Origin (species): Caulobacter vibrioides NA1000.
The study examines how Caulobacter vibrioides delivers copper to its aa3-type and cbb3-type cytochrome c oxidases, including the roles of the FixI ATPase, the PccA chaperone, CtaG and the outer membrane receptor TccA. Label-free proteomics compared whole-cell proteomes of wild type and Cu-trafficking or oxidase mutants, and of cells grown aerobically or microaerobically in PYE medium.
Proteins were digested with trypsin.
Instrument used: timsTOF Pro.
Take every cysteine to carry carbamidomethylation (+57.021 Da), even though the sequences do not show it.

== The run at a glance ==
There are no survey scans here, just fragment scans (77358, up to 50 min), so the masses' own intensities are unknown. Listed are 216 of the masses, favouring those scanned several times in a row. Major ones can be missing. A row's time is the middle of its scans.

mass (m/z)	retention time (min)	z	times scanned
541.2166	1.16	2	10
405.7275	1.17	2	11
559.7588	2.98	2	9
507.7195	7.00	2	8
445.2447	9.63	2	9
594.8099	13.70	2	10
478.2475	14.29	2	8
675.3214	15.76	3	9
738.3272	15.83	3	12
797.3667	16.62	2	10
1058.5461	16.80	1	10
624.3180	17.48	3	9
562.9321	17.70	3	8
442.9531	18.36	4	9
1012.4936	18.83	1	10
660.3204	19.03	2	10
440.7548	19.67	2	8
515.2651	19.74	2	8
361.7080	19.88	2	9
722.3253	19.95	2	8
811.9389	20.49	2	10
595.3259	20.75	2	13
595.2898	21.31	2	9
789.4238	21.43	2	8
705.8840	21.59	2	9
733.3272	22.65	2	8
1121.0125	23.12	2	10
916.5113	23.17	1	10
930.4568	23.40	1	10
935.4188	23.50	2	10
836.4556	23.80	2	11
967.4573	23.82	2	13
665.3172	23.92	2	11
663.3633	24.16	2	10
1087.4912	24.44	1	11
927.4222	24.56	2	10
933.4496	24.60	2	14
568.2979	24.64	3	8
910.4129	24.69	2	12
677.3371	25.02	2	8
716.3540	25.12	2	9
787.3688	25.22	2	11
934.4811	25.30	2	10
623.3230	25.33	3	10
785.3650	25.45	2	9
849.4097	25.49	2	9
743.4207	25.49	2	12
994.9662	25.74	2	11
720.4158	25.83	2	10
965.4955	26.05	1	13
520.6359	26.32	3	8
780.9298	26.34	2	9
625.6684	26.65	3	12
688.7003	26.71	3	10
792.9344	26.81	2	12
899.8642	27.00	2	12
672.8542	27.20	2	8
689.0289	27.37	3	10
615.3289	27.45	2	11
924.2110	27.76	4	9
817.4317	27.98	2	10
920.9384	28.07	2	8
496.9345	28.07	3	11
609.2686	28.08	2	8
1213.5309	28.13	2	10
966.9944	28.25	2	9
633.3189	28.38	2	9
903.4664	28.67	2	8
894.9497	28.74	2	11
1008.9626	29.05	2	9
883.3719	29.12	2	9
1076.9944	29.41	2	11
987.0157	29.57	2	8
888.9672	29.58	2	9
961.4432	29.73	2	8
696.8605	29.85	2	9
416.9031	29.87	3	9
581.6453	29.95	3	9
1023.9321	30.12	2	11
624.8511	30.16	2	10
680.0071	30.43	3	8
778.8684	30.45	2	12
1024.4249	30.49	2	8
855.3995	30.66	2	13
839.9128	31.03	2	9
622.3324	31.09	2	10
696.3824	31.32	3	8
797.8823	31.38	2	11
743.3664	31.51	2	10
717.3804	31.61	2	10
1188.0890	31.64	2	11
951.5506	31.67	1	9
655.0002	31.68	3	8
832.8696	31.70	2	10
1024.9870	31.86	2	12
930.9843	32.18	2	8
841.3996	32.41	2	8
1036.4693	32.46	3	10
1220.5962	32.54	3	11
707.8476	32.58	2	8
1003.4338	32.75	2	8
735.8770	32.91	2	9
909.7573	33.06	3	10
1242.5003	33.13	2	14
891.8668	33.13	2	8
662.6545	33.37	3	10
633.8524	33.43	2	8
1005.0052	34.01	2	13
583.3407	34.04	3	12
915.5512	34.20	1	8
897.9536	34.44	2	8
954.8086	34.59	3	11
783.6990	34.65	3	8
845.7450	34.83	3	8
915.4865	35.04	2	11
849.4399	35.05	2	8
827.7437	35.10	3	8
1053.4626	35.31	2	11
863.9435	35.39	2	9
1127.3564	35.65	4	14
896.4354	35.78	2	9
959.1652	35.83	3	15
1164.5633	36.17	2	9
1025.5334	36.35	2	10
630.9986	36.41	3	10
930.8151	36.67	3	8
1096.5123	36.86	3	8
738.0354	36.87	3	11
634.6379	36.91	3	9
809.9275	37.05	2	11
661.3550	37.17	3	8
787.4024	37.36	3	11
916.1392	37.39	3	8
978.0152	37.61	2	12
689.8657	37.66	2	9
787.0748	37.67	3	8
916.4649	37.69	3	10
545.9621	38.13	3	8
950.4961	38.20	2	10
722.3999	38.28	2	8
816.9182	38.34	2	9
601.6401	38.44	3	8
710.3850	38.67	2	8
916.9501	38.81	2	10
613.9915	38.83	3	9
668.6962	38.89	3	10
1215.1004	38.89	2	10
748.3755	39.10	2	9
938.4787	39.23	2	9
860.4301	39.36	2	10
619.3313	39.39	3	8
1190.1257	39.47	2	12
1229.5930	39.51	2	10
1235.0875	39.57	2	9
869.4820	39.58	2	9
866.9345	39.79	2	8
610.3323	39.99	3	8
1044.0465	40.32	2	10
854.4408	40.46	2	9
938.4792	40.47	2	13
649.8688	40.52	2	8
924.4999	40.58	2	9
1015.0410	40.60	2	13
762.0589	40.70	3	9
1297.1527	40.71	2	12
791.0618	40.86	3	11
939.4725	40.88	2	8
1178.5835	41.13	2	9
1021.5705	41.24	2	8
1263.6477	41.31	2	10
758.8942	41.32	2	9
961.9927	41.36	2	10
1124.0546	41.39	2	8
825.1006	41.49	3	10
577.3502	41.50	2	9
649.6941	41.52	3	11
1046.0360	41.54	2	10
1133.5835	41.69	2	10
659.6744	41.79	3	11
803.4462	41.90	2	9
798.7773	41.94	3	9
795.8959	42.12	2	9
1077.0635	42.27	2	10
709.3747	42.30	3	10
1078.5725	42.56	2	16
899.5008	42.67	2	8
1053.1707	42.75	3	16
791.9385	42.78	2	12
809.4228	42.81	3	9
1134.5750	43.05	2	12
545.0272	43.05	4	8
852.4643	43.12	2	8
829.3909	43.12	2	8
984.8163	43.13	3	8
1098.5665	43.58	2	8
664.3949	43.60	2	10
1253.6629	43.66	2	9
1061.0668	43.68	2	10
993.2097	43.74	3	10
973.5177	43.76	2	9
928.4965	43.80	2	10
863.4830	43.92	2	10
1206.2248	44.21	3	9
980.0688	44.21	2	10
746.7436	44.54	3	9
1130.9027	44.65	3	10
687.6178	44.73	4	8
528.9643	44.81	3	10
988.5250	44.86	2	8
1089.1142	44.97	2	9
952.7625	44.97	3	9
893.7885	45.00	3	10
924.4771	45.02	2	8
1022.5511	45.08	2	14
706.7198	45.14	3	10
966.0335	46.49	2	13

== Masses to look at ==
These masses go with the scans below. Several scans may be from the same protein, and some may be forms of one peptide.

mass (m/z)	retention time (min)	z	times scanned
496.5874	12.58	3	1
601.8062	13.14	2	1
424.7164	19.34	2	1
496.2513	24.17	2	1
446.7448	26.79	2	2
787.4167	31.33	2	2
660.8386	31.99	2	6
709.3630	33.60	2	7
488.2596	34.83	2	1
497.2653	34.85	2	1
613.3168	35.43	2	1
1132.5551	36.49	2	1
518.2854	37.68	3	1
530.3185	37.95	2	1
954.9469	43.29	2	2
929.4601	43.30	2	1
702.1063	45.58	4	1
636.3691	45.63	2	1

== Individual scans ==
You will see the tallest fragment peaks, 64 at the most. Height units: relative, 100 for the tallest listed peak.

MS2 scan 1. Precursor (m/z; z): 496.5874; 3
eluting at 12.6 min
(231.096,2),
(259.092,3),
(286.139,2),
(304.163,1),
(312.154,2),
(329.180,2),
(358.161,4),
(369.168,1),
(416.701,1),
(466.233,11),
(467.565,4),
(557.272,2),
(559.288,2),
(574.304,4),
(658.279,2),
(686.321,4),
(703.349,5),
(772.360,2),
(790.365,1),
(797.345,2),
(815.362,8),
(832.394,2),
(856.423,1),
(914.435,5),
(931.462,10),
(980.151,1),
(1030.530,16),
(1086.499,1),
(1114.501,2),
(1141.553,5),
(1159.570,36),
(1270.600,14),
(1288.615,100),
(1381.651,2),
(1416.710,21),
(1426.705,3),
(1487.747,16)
Call: AKEEVVEENRER [0.99]
Peak labels:
int EE-CO 231.096
int EE 259.092
y2 304.163
b3-NH3 312.154
b3 329.180
int EEV 358.161
y6²⁺ 416.701
y7²⁺ 466.233
y4 574.304
y5-NH3 686.321
y5 703.349
y6-NH3 815.362
y6 832.394
y7 931.462
y8 1030.530
y9-H2O 1141.553
y9 1159.570
y10-H2O 1270.600
y10 1288.615
y11 1416.710
prec 1487.747

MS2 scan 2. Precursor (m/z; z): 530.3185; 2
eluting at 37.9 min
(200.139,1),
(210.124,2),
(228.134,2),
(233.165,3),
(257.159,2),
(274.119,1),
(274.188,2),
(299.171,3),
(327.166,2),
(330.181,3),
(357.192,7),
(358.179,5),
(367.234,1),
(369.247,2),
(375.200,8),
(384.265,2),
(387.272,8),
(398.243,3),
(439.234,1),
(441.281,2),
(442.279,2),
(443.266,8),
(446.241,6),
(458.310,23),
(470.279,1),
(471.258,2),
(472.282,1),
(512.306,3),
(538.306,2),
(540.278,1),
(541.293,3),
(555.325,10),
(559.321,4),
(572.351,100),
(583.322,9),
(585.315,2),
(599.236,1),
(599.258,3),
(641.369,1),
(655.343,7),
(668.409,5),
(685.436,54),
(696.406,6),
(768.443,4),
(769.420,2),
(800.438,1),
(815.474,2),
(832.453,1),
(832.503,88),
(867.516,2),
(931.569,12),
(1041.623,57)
Call: QVFINALVR [0.99]
Peak labels:
a2 200.139
b2-H2O 210.124
b2 228.134
y2-NH3 257.159
y2 274.188
int INA 299.171
b3-H2O 357.192
b3-NH3 358.179
b3 375.200
y3 387.272
int NALV 398.243
y4-NH3 441.281
int FINA 446.241
y4 458.310
b4-H2O 470.279
b4-NH3 471.258
y5-NH3 555.325
y5 572.351
y6-NH3 668.409
y6 685.436
b7-H2O 768.443
b7-NH3 769.420
y7-NH3 815.474
y7 832.503
b8-H2O 867.516
y8 931.569

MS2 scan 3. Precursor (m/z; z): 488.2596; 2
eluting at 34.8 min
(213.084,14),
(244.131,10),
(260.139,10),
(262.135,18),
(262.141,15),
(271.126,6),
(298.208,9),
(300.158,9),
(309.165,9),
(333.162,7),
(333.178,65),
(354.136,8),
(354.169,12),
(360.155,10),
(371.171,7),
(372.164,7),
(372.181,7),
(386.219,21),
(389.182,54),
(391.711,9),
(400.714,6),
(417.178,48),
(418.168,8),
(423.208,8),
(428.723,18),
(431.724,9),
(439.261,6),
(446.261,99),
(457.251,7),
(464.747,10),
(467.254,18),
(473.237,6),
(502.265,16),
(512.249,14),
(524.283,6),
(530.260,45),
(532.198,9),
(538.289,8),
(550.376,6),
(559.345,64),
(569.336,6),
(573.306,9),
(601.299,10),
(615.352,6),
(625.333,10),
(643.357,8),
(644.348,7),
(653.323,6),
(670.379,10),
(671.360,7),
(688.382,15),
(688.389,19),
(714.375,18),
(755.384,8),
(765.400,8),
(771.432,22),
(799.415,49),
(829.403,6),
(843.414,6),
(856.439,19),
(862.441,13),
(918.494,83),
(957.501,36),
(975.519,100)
Call: GFT[Dehydrated]EILADK [0.90]
Peak labels:
y2-H2O 244.131
a3 260.139
y2 262.141
int LAD 300.158
y3 333.178
int FT[Dehydrated]E 360.155
y7²⁺ 386.219
a4 389.182
b4 417.178
y4 446.261
int FT[Dehydrated]EI 473.237
a5 502.265
b5-H2O 512.249
b5 530.260
y5 559.345
a6 615.352
b6-H2O 625.333
b6 643.357
y6-H2O 670.379
y6-NH3 671.360
y6 688.389
b7 714.375
y7 771.432
b8 829.403
y8 918.494
prec 975.519

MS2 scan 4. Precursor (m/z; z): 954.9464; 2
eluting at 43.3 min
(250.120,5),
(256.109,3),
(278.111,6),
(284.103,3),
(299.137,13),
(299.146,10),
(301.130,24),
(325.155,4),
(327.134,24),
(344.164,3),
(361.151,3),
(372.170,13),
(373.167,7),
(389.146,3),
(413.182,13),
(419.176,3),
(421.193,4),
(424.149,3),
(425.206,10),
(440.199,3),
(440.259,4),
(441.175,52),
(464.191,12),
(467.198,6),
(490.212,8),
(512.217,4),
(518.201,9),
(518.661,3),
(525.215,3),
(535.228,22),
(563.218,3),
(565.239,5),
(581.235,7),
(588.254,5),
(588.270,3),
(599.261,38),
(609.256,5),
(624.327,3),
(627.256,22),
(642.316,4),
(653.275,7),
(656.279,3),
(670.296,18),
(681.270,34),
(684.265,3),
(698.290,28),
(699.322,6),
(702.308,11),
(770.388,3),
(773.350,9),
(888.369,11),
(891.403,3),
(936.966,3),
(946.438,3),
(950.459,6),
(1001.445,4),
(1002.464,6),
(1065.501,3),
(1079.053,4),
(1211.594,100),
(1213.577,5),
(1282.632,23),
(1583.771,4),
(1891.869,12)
Call: YYNWAPILDANYYDK [0.99]
Peak labels:
int YN-CO 250.120
int YN 278.111
a2 299.137
int NW 301.130
b2 327.134
a3 413.182
b3-NH3 424.149
y3 425.206
b3 441.175
int YNW 464.191
int ANYY 512.217
int YNWA 535.228
y4 588.270
a4 599.261
b4-H2O 609.256
b4 627.256
a5 670.296
b5-NH3 681.270
b5 698.290
y5 702.308
y6 773.350
y7 888.369
b7-NH3 891.403
prec-NH3²⁺ 946.438
y8 1001.445
y10 1211.594
y11 1282.632

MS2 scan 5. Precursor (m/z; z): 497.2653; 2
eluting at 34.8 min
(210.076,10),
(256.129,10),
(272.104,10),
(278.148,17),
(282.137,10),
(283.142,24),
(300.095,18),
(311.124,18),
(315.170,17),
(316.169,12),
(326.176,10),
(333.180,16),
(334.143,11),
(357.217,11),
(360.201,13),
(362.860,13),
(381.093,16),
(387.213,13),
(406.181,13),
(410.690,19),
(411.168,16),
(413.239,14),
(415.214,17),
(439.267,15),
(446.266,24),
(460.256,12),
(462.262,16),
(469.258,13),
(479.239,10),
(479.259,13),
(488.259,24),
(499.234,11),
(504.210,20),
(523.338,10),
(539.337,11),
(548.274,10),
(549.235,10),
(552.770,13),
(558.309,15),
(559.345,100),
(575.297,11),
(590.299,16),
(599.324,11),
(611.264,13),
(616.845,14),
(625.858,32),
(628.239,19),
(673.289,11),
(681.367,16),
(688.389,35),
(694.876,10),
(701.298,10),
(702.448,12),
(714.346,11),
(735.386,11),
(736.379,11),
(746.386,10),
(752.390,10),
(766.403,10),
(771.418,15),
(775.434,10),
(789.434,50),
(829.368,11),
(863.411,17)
Against scan 3, the neutral mass is about 18.01 Da heavier. Shared peaks include that scan's y3, y4, y5 and y6. Shifted by that mass: scan 3's b5 to 548.274, y7 to 789.434.
Call: GFTEILADK [0.99]
Peak labels:
a3 278.148
y3-H2O 315.170
y3 333.180
int ILAD 413.239
y4 446.266
prec-H2O²⁺ 488.259
b5 548.274
y5 559.345
y6 688.389
y7-H2O 771.418
y7 789.434

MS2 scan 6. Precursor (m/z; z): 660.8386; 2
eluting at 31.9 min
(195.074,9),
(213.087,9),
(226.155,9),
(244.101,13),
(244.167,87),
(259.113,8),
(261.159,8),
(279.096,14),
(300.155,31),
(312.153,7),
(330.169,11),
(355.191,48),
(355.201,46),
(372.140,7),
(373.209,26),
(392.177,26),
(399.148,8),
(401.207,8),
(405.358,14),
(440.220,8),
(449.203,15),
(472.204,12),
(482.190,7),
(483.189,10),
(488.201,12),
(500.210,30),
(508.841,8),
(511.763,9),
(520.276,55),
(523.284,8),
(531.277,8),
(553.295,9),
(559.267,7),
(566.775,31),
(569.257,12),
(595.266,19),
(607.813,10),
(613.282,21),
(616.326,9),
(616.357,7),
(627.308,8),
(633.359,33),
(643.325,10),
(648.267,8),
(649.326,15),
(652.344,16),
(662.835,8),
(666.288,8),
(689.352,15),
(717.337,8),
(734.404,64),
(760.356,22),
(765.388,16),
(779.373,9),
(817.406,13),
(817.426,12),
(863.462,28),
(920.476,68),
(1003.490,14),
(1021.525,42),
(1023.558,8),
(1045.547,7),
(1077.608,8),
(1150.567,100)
Call: AVETGETIFEPK [0.99]
Peak labels:
y2-H2O 226.155
y2 244.167
int IF 261.159
b3 300.155
int VET 330.169
y3-H2O 355.201
y3 373.209
b4 401.207
b5-H2O 440.220
y4 520.276
y10-H2O²⁺ 566.775
b6-H2O 569.257
y5-NH3 616.326
y5 633.359
y6 734.404
y7 863.462
y8 920.476
y9-H2O 1003.490
y9 1021.525
y10 1150.567

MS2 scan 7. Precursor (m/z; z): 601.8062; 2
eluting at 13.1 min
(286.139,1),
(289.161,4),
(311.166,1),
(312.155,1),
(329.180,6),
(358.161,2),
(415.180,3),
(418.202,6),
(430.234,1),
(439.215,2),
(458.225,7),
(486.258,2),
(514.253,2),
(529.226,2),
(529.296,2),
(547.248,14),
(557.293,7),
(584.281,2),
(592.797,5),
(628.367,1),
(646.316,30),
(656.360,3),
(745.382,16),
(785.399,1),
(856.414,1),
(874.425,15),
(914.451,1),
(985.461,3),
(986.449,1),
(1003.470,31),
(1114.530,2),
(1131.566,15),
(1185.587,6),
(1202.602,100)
Against scan 1, this peptide measures about 285.14 Da lighter. The peaks in common include that scan's b3. Moved by the same mass: scan 1's y4 to 289.161 (y2 here), y5 to 418.202 (y3 here), y6 to 547.248 (y4 here), y7 to 646.316 (y5 here), y8 to 745.382 (y6 here).
Call: AKEEVVEENR [0.99]
Peak labels:
y2 289.161
b3-NH3 312.155
b3 329.180
int EEV 358.161
y3 418.202
b4 458.225
int KEEV 486.258
a5 529.296
y4 547.248
b5 557.293
prec-H2O²⁺ 592.797
a6 628.367
y5 646.316
b6 656.360
y6 745.382
b7 785.399
y7-H2O 856.414
y7 874.425
b8 914.451
y8-H2O 985.461
y8-NH3 986.449
y8 1003.470
y9-NH3 1114.530
y9 1131.566
prec 1202.602

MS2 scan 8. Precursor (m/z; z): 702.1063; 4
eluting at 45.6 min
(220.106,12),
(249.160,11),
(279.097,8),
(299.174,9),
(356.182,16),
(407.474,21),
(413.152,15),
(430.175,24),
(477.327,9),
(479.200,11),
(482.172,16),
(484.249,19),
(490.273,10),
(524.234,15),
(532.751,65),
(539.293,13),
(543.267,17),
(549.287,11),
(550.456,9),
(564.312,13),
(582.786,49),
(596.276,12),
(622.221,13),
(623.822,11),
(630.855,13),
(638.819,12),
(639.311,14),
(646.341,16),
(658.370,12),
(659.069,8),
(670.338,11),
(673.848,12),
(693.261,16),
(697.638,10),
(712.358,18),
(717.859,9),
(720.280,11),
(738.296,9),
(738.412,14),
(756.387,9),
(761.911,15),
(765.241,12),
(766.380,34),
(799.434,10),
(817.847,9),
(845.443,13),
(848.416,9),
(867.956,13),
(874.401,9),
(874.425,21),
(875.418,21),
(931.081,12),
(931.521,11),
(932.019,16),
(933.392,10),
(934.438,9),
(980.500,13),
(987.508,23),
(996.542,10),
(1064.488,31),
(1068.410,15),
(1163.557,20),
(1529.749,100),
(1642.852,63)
Call: INVKDDYTDVLPSMNLIYDLGGGHR [0.90]
Peak labels:
y7²⁺ 356.182
int PSMN 430.175
b9-NH3²⁺ 524.234
b9²⁺ 532.751
b11²⁺ 638.819
y14-H2O²⁺ 756.387
b7 848.416
y8 874.425
y9 987.508
b9 1064.488
b10 1163.557
y14 1529.749
y15 1642.852

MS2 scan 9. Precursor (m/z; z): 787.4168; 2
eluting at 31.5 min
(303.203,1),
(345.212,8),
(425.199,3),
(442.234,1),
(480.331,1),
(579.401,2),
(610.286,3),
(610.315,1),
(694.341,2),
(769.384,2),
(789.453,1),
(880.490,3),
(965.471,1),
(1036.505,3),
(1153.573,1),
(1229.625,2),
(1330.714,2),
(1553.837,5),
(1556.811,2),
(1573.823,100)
Call: RIPIVADDYADPTK [0.90]
Peak labels:
y3 345.212
y4-H2O 442.234
b4 480.331
b5 579.401
y6 694.341
b8 880.490
b11 1229.625
prec 1573.823

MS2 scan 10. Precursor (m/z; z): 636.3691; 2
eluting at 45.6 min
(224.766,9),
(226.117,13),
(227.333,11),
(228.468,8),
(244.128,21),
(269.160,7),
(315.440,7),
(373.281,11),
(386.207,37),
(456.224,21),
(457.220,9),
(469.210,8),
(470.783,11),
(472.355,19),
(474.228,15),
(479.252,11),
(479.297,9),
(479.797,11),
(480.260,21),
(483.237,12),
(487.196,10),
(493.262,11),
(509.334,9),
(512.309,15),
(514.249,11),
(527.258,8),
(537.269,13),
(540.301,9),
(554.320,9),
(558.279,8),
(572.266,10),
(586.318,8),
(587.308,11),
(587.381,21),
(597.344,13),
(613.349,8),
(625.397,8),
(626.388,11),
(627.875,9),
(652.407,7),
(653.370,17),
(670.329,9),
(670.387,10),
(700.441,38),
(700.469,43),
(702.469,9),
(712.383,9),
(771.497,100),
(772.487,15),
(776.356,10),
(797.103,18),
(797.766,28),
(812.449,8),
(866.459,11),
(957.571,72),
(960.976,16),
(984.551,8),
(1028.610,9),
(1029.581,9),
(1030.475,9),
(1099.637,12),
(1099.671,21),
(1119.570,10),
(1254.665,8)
Call: ATAAWALDVILK [0.99]
Peak labels:
b3-H2O 226.117
b3 244.128
y3 373.281
y8-NH3²⁺ 470.783
y4 472.355
y8²⁺ 479.297
y8²⁺ M+1 479.797
b5-H2O 483.237
y5 587.381
y6 700.469
y7 771.497
y8 957.571
y9 1028.610
y10 1099.637

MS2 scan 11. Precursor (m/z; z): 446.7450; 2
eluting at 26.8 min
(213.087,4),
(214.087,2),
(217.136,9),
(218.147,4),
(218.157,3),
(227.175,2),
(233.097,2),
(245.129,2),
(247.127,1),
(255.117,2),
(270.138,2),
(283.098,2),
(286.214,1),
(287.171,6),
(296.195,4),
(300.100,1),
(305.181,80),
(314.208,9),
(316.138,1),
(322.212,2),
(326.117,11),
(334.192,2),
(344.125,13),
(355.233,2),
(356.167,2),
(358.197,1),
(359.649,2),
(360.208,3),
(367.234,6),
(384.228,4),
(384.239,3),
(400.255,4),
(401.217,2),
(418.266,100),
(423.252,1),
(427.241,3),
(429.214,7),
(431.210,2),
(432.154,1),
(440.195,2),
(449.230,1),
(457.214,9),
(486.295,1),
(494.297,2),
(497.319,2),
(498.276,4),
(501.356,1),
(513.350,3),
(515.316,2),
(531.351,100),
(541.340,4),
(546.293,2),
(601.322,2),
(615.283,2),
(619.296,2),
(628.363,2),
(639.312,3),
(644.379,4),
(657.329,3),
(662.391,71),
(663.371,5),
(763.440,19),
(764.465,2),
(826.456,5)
Call: ETMLISAK [0.99]
Peak labels:
b2-H2O 213.087
int LI 227.175
int TM 233.097
y3-H2O 287.171
int LIS-H2O 296.195
y3 305.181
int LIS 314.208
b3-H2O 344.125
y4-H2O 400.255
y4 418.266
b4-H2O 457.214
y5 531.351
y6-H2O 644.379
b6-H2O 657.329
y6 662.391
y7 763.440

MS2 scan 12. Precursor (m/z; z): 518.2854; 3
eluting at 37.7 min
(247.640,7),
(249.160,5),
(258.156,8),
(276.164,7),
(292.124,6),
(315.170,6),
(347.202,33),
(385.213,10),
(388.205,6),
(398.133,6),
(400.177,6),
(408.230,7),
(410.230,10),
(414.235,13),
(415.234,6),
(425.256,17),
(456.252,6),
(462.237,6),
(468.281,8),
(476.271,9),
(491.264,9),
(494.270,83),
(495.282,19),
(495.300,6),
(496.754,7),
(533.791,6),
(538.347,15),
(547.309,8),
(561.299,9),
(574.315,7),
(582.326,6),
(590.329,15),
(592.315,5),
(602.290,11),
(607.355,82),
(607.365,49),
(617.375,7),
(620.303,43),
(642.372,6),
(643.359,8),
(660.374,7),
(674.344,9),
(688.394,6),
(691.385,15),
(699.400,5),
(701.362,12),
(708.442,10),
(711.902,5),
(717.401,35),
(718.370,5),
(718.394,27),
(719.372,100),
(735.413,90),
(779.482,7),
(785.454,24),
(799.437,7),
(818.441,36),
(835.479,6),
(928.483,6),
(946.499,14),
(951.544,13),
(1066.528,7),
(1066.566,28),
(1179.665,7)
Call: SAFKGEVVQLFATR [0.99]
Peak labels:
y4²⁺ 247.640
y2-H2O 258.156
y2 276.164
y3 347.202
int KGEV 414.235
int FKGE 462.237
b5 491.264
y4 494.270
y5-NH3 590.329
b6-H2O 602.290
y5 607.355
b6 620.303
b7-H2O 701.362
y6-H2O 717.401
y6-NH3 718.394
b7 719.372
y6 735.413
b8 818.441
b9-H2O 928.483
b9 946.499

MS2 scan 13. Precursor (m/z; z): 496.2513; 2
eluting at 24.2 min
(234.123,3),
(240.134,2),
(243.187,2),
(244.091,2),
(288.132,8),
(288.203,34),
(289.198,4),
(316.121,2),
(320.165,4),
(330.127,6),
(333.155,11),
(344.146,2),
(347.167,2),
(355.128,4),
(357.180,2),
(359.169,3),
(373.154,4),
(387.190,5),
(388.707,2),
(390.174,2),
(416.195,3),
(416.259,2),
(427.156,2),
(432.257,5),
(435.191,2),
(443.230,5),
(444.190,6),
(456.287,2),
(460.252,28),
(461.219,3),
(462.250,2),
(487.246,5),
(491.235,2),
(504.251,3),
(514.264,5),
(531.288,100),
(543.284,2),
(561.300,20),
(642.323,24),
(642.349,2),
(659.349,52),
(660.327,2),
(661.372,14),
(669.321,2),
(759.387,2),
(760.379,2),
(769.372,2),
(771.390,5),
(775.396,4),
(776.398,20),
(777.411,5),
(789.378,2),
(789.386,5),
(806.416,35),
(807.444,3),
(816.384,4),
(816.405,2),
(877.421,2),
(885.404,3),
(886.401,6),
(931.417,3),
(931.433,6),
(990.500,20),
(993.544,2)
Call: ANFQAGDLR [0.99]
Peak labels:
int AGD 244.091
y2 288.203
b3 333.155
int AGDL 357.180
int NFQ 390.174
y4-NH3 443.230
b4-NH3 444.190
y4 460.252
b4 461.219
prec-H2O²⁺ 487.246
y5-NH3 514.264
y5 531.288
y6-NH3 642.323
y6 659.349
y7-NH3 789.386
y7 806.416

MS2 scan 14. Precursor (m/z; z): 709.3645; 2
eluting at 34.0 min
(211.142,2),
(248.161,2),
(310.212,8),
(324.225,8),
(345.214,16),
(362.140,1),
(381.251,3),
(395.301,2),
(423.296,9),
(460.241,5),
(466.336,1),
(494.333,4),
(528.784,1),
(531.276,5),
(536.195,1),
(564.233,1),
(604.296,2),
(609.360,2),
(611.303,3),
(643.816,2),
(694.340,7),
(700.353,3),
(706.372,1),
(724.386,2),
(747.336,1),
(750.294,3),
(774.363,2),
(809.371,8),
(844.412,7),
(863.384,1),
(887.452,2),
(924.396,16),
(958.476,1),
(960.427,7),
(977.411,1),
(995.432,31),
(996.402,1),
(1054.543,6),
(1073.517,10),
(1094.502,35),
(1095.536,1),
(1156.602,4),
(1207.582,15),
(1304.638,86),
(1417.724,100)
Relative to scan 9, the neutral mass is about 156.10 Da lighter. Shared peaks include scan 9's y3 and y6. Shifted by that mass: scan 9's b4 to 324.225 (b3 here), b5 to 423.296 (b4 here), b8 to 724.386 (b7 here), b11 to 1073.517 (b10 here).
Call: IPIVADDYADPTK [0.99]
Peak labels:
b2 211.142
y2 248.161
int PIV 310.212
b3 324.225
y3 345.214
int PIVA 381.251
a4 395.301
b4 423.296
y4 460.241
a5 466.336
b5 494.333
y5 531.276
y11²⁺ 604.296
b6 609.360
int PIVADD 611.303
y12-H2O²⁺ 643.816
y6 694.340
prec-H2O²⁺ 700.353
b7-H2O 706.372
b7 724.386
y7 809.371
b8 887.452
y8 924.396
y9 995.432
b10 1073.517
y10 1094.502
y11 1207.582
y12 1304.638
prec 1417.724

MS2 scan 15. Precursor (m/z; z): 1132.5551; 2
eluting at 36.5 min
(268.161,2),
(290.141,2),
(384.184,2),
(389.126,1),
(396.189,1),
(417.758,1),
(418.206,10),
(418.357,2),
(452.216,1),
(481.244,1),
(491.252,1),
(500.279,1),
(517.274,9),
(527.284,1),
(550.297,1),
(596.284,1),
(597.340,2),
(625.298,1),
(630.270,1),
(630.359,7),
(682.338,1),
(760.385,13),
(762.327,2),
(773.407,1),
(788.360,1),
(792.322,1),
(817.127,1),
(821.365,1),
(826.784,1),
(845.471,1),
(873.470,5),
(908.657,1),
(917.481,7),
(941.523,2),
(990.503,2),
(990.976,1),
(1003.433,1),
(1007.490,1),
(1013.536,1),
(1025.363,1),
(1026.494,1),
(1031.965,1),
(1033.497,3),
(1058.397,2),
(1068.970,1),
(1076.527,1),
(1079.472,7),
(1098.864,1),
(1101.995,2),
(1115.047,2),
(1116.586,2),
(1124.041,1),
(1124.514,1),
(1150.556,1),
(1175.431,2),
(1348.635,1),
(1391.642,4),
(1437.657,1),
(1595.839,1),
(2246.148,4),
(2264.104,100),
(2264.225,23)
Call: LTAATSSQICDGAAGVMIVNER [0.90]
Peak labels:
y3 418.206
y4 517.274
b6-H2O 527.284
y5 630.359
b8 760.385
a9 845.471
b9 873.470
y8 917.481
b10 1033.497
y11 1116.586
prec-NH3²⁺ 1124.041
y13 1391.642
prec 2264.104

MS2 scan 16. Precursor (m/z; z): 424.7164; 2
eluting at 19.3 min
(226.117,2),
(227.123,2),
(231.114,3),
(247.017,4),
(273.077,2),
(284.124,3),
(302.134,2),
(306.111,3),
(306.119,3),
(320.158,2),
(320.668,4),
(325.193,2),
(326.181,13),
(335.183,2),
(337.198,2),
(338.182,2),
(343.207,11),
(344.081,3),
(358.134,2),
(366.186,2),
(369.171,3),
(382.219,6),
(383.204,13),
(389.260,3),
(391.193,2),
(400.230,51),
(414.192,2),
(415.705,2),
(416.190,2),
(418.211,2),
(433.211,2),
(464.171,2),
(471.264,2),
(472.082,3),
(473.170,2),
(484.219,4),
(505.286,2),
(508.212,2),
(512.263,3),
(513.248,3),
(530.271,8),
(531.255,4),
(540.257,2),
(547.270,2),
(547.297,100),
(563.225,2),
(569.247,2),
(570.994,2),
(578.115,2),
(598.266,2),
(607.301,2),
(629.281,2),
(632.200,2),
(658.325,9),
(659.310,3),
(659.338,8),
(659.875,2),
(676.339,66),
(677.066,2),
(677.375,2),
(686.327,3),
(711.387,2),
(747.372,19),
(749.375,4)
Call: TAEFGPAR [0.99]
Peak labels:
int GPA 226.117
b3-H2O 284.124
b3 302.134
y3-NH3 326.181
y3 343.207
y4-H2O 382.219
y4-NH3 383.204
y4 400.230
y5-NH3 530.271
y5 547.297
y6-H2O 658.325
y6-NH3 659.310
y6 676.339
y7 747.372

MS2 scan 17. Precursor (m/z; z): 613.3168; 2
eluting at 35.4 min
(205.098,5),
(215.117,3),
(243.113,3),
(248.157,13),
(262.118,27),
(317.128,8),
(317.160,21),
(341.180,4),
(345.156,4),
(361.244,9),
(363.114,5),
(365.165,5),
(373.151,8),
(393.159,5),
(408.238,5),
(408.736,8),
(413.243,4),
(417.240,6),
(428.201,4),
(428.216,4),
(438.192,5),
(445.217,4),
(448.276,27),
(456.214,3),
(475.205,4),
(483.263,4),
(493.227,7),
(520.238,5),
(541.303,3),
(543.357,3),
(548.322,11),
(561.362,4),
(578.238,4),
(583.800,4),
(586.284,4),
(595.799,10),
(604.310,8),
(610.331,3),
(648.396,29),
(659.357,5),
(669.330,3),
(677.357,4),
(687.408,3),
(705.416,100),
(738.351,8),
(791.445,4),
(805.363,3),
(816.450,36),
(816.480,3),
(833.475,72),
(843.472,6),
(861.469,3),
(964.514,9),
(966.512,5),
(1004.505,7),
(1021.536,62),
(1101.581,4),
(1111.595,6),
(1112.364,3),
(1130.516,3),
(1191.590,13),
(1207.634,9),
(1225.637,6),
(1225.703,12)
Call: GFGMQGSLSLTK [0.99]
Peak labels:
b2 205.098
y2 248.157
b3 262.118
int GMQ 317.128
y3 361.244
a4 365.165
b4 393.159
y8-H2O²⁺ 408.238
y8²⁺ 417.240
y4 448.276
y5-H2O 543.357
y5 561.362
b6 578.238
prec-H2O²⁺ 604.310
y6 648.396
y7-H2O 687.408
y7 705.416
y8-NH3 816.450
y8 833.475
y9 964.514
y10-NH3 1004.505
y10 1021.536

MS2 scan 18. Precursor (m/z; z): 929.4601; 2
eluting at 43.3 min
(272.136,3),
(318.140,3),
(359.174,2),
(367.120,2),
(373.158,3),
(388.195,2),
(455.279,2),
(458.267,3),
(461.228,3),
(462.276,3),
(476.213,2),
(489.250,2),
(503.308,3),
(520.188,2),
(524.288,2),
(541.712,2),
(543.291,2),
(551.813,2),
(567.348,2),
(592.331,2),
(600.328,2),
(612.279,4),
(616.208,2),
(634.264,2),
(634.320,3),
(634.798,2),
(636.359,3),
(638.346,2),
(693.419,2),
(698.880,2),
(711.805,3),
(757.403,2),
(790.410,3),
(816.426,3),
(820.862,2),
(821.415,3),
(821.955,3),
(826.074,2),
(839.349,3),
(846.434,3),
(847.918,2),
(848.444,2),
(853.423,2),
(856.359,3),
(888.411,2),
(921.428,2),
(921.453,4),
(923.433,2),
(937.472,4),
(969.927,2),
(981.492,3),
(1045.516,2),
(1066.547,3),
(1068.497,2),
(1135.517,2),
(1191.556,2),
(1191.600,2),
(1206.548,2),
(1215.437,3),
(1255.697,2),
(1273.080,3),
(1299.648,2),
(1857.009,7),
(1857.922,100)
Call: YPGIQFSQFAGAEMLAK [0.90]
Peak labels:
b3 318.140
y4 462.276
y8 790.410
y16²⁺ 847.918
b8 921.453
y9 937.472
b9 1068.497
y11-NH3 1135.517
y12 1299.648

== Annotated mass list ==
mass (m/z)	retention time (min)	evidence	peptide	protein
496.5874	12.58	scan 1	AKEEVVEENRER	valS
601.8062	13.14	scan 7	AKEEVVEENR	valS
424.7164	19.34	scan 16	TAEFGPAR	valS
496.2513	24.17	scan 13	ANFQAGDLR	TonB-dependent receptor (A0A0H3CAE7)
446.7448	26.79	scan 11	ETMLISAK	valS
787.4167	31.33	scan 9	RIPIVADDYADPTK	valS
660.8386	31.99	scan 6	AVETGETIFEPK	valS
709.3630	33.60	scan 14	IPIVADDYADPTK	valS
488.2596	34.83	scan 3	GFT[Dehydrated]EILADK	TonB-dependent receptor (A0A0H3CAE7)
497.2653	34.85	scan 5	GFTEILADK	TonB-dependent receptor (A0A0H3CAE7)
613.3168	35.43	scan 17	GFGMQGSLSLTK	TonB-dependent receptor (A0A0H3CAE7)
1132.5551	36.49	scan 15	LTAATSSQICDGAAGVMIVNER	3-ketoacyl-CoA thiolase (A0A0H3C6D4)
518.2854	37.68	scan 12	SAFKGEVVQLFATR	TonB-dependent receptor (A0A0H3CAE7)
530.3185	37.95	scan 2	QVFINALVR	valS
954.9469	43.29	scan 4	YYNWAPILDANYYDK	TonB-dependent receptor (A0A0H3CAE7)
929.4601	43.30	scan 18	YPGIQFSQFAGAEMLAK	3-ketoacyl-CoA thiolase (A0A0H3C6D4)
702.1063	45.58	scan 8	INVKDDYTDVLPSMNLIYDLGGGHR	TonB-dependent receptor (A0A0H3CAE7)
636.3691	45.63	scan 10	ATAAWALDVILK	valS

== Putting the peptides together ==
- Scans 1, 2, 6, 7, 9, 10, 11, 14 and 16: 9 peptides of Valine--tRNA ligase (valS, Q9A8N3). These scans cover residues 273-286, 394-405, 534-542, 693-704, 721-736 and 873-884 of its 906 residues.
- Scans 3, 4, 5, 8, 12, 13 and 17: 6 peptides of TonB-dependent receptor (CCNA_01830, A0A0H3CAE7). These scans cover residues 558-572, 587-595, 628-652, 804-815 and 861-883 of its 953 residues.
- Scans 15 and 18: 2 peptides of 3-ketoacyl-CoA thiolase (CCNA_00820, A0A0H3C6D4). These scans cover residues 148-164 and 239-260 of its 390 residues.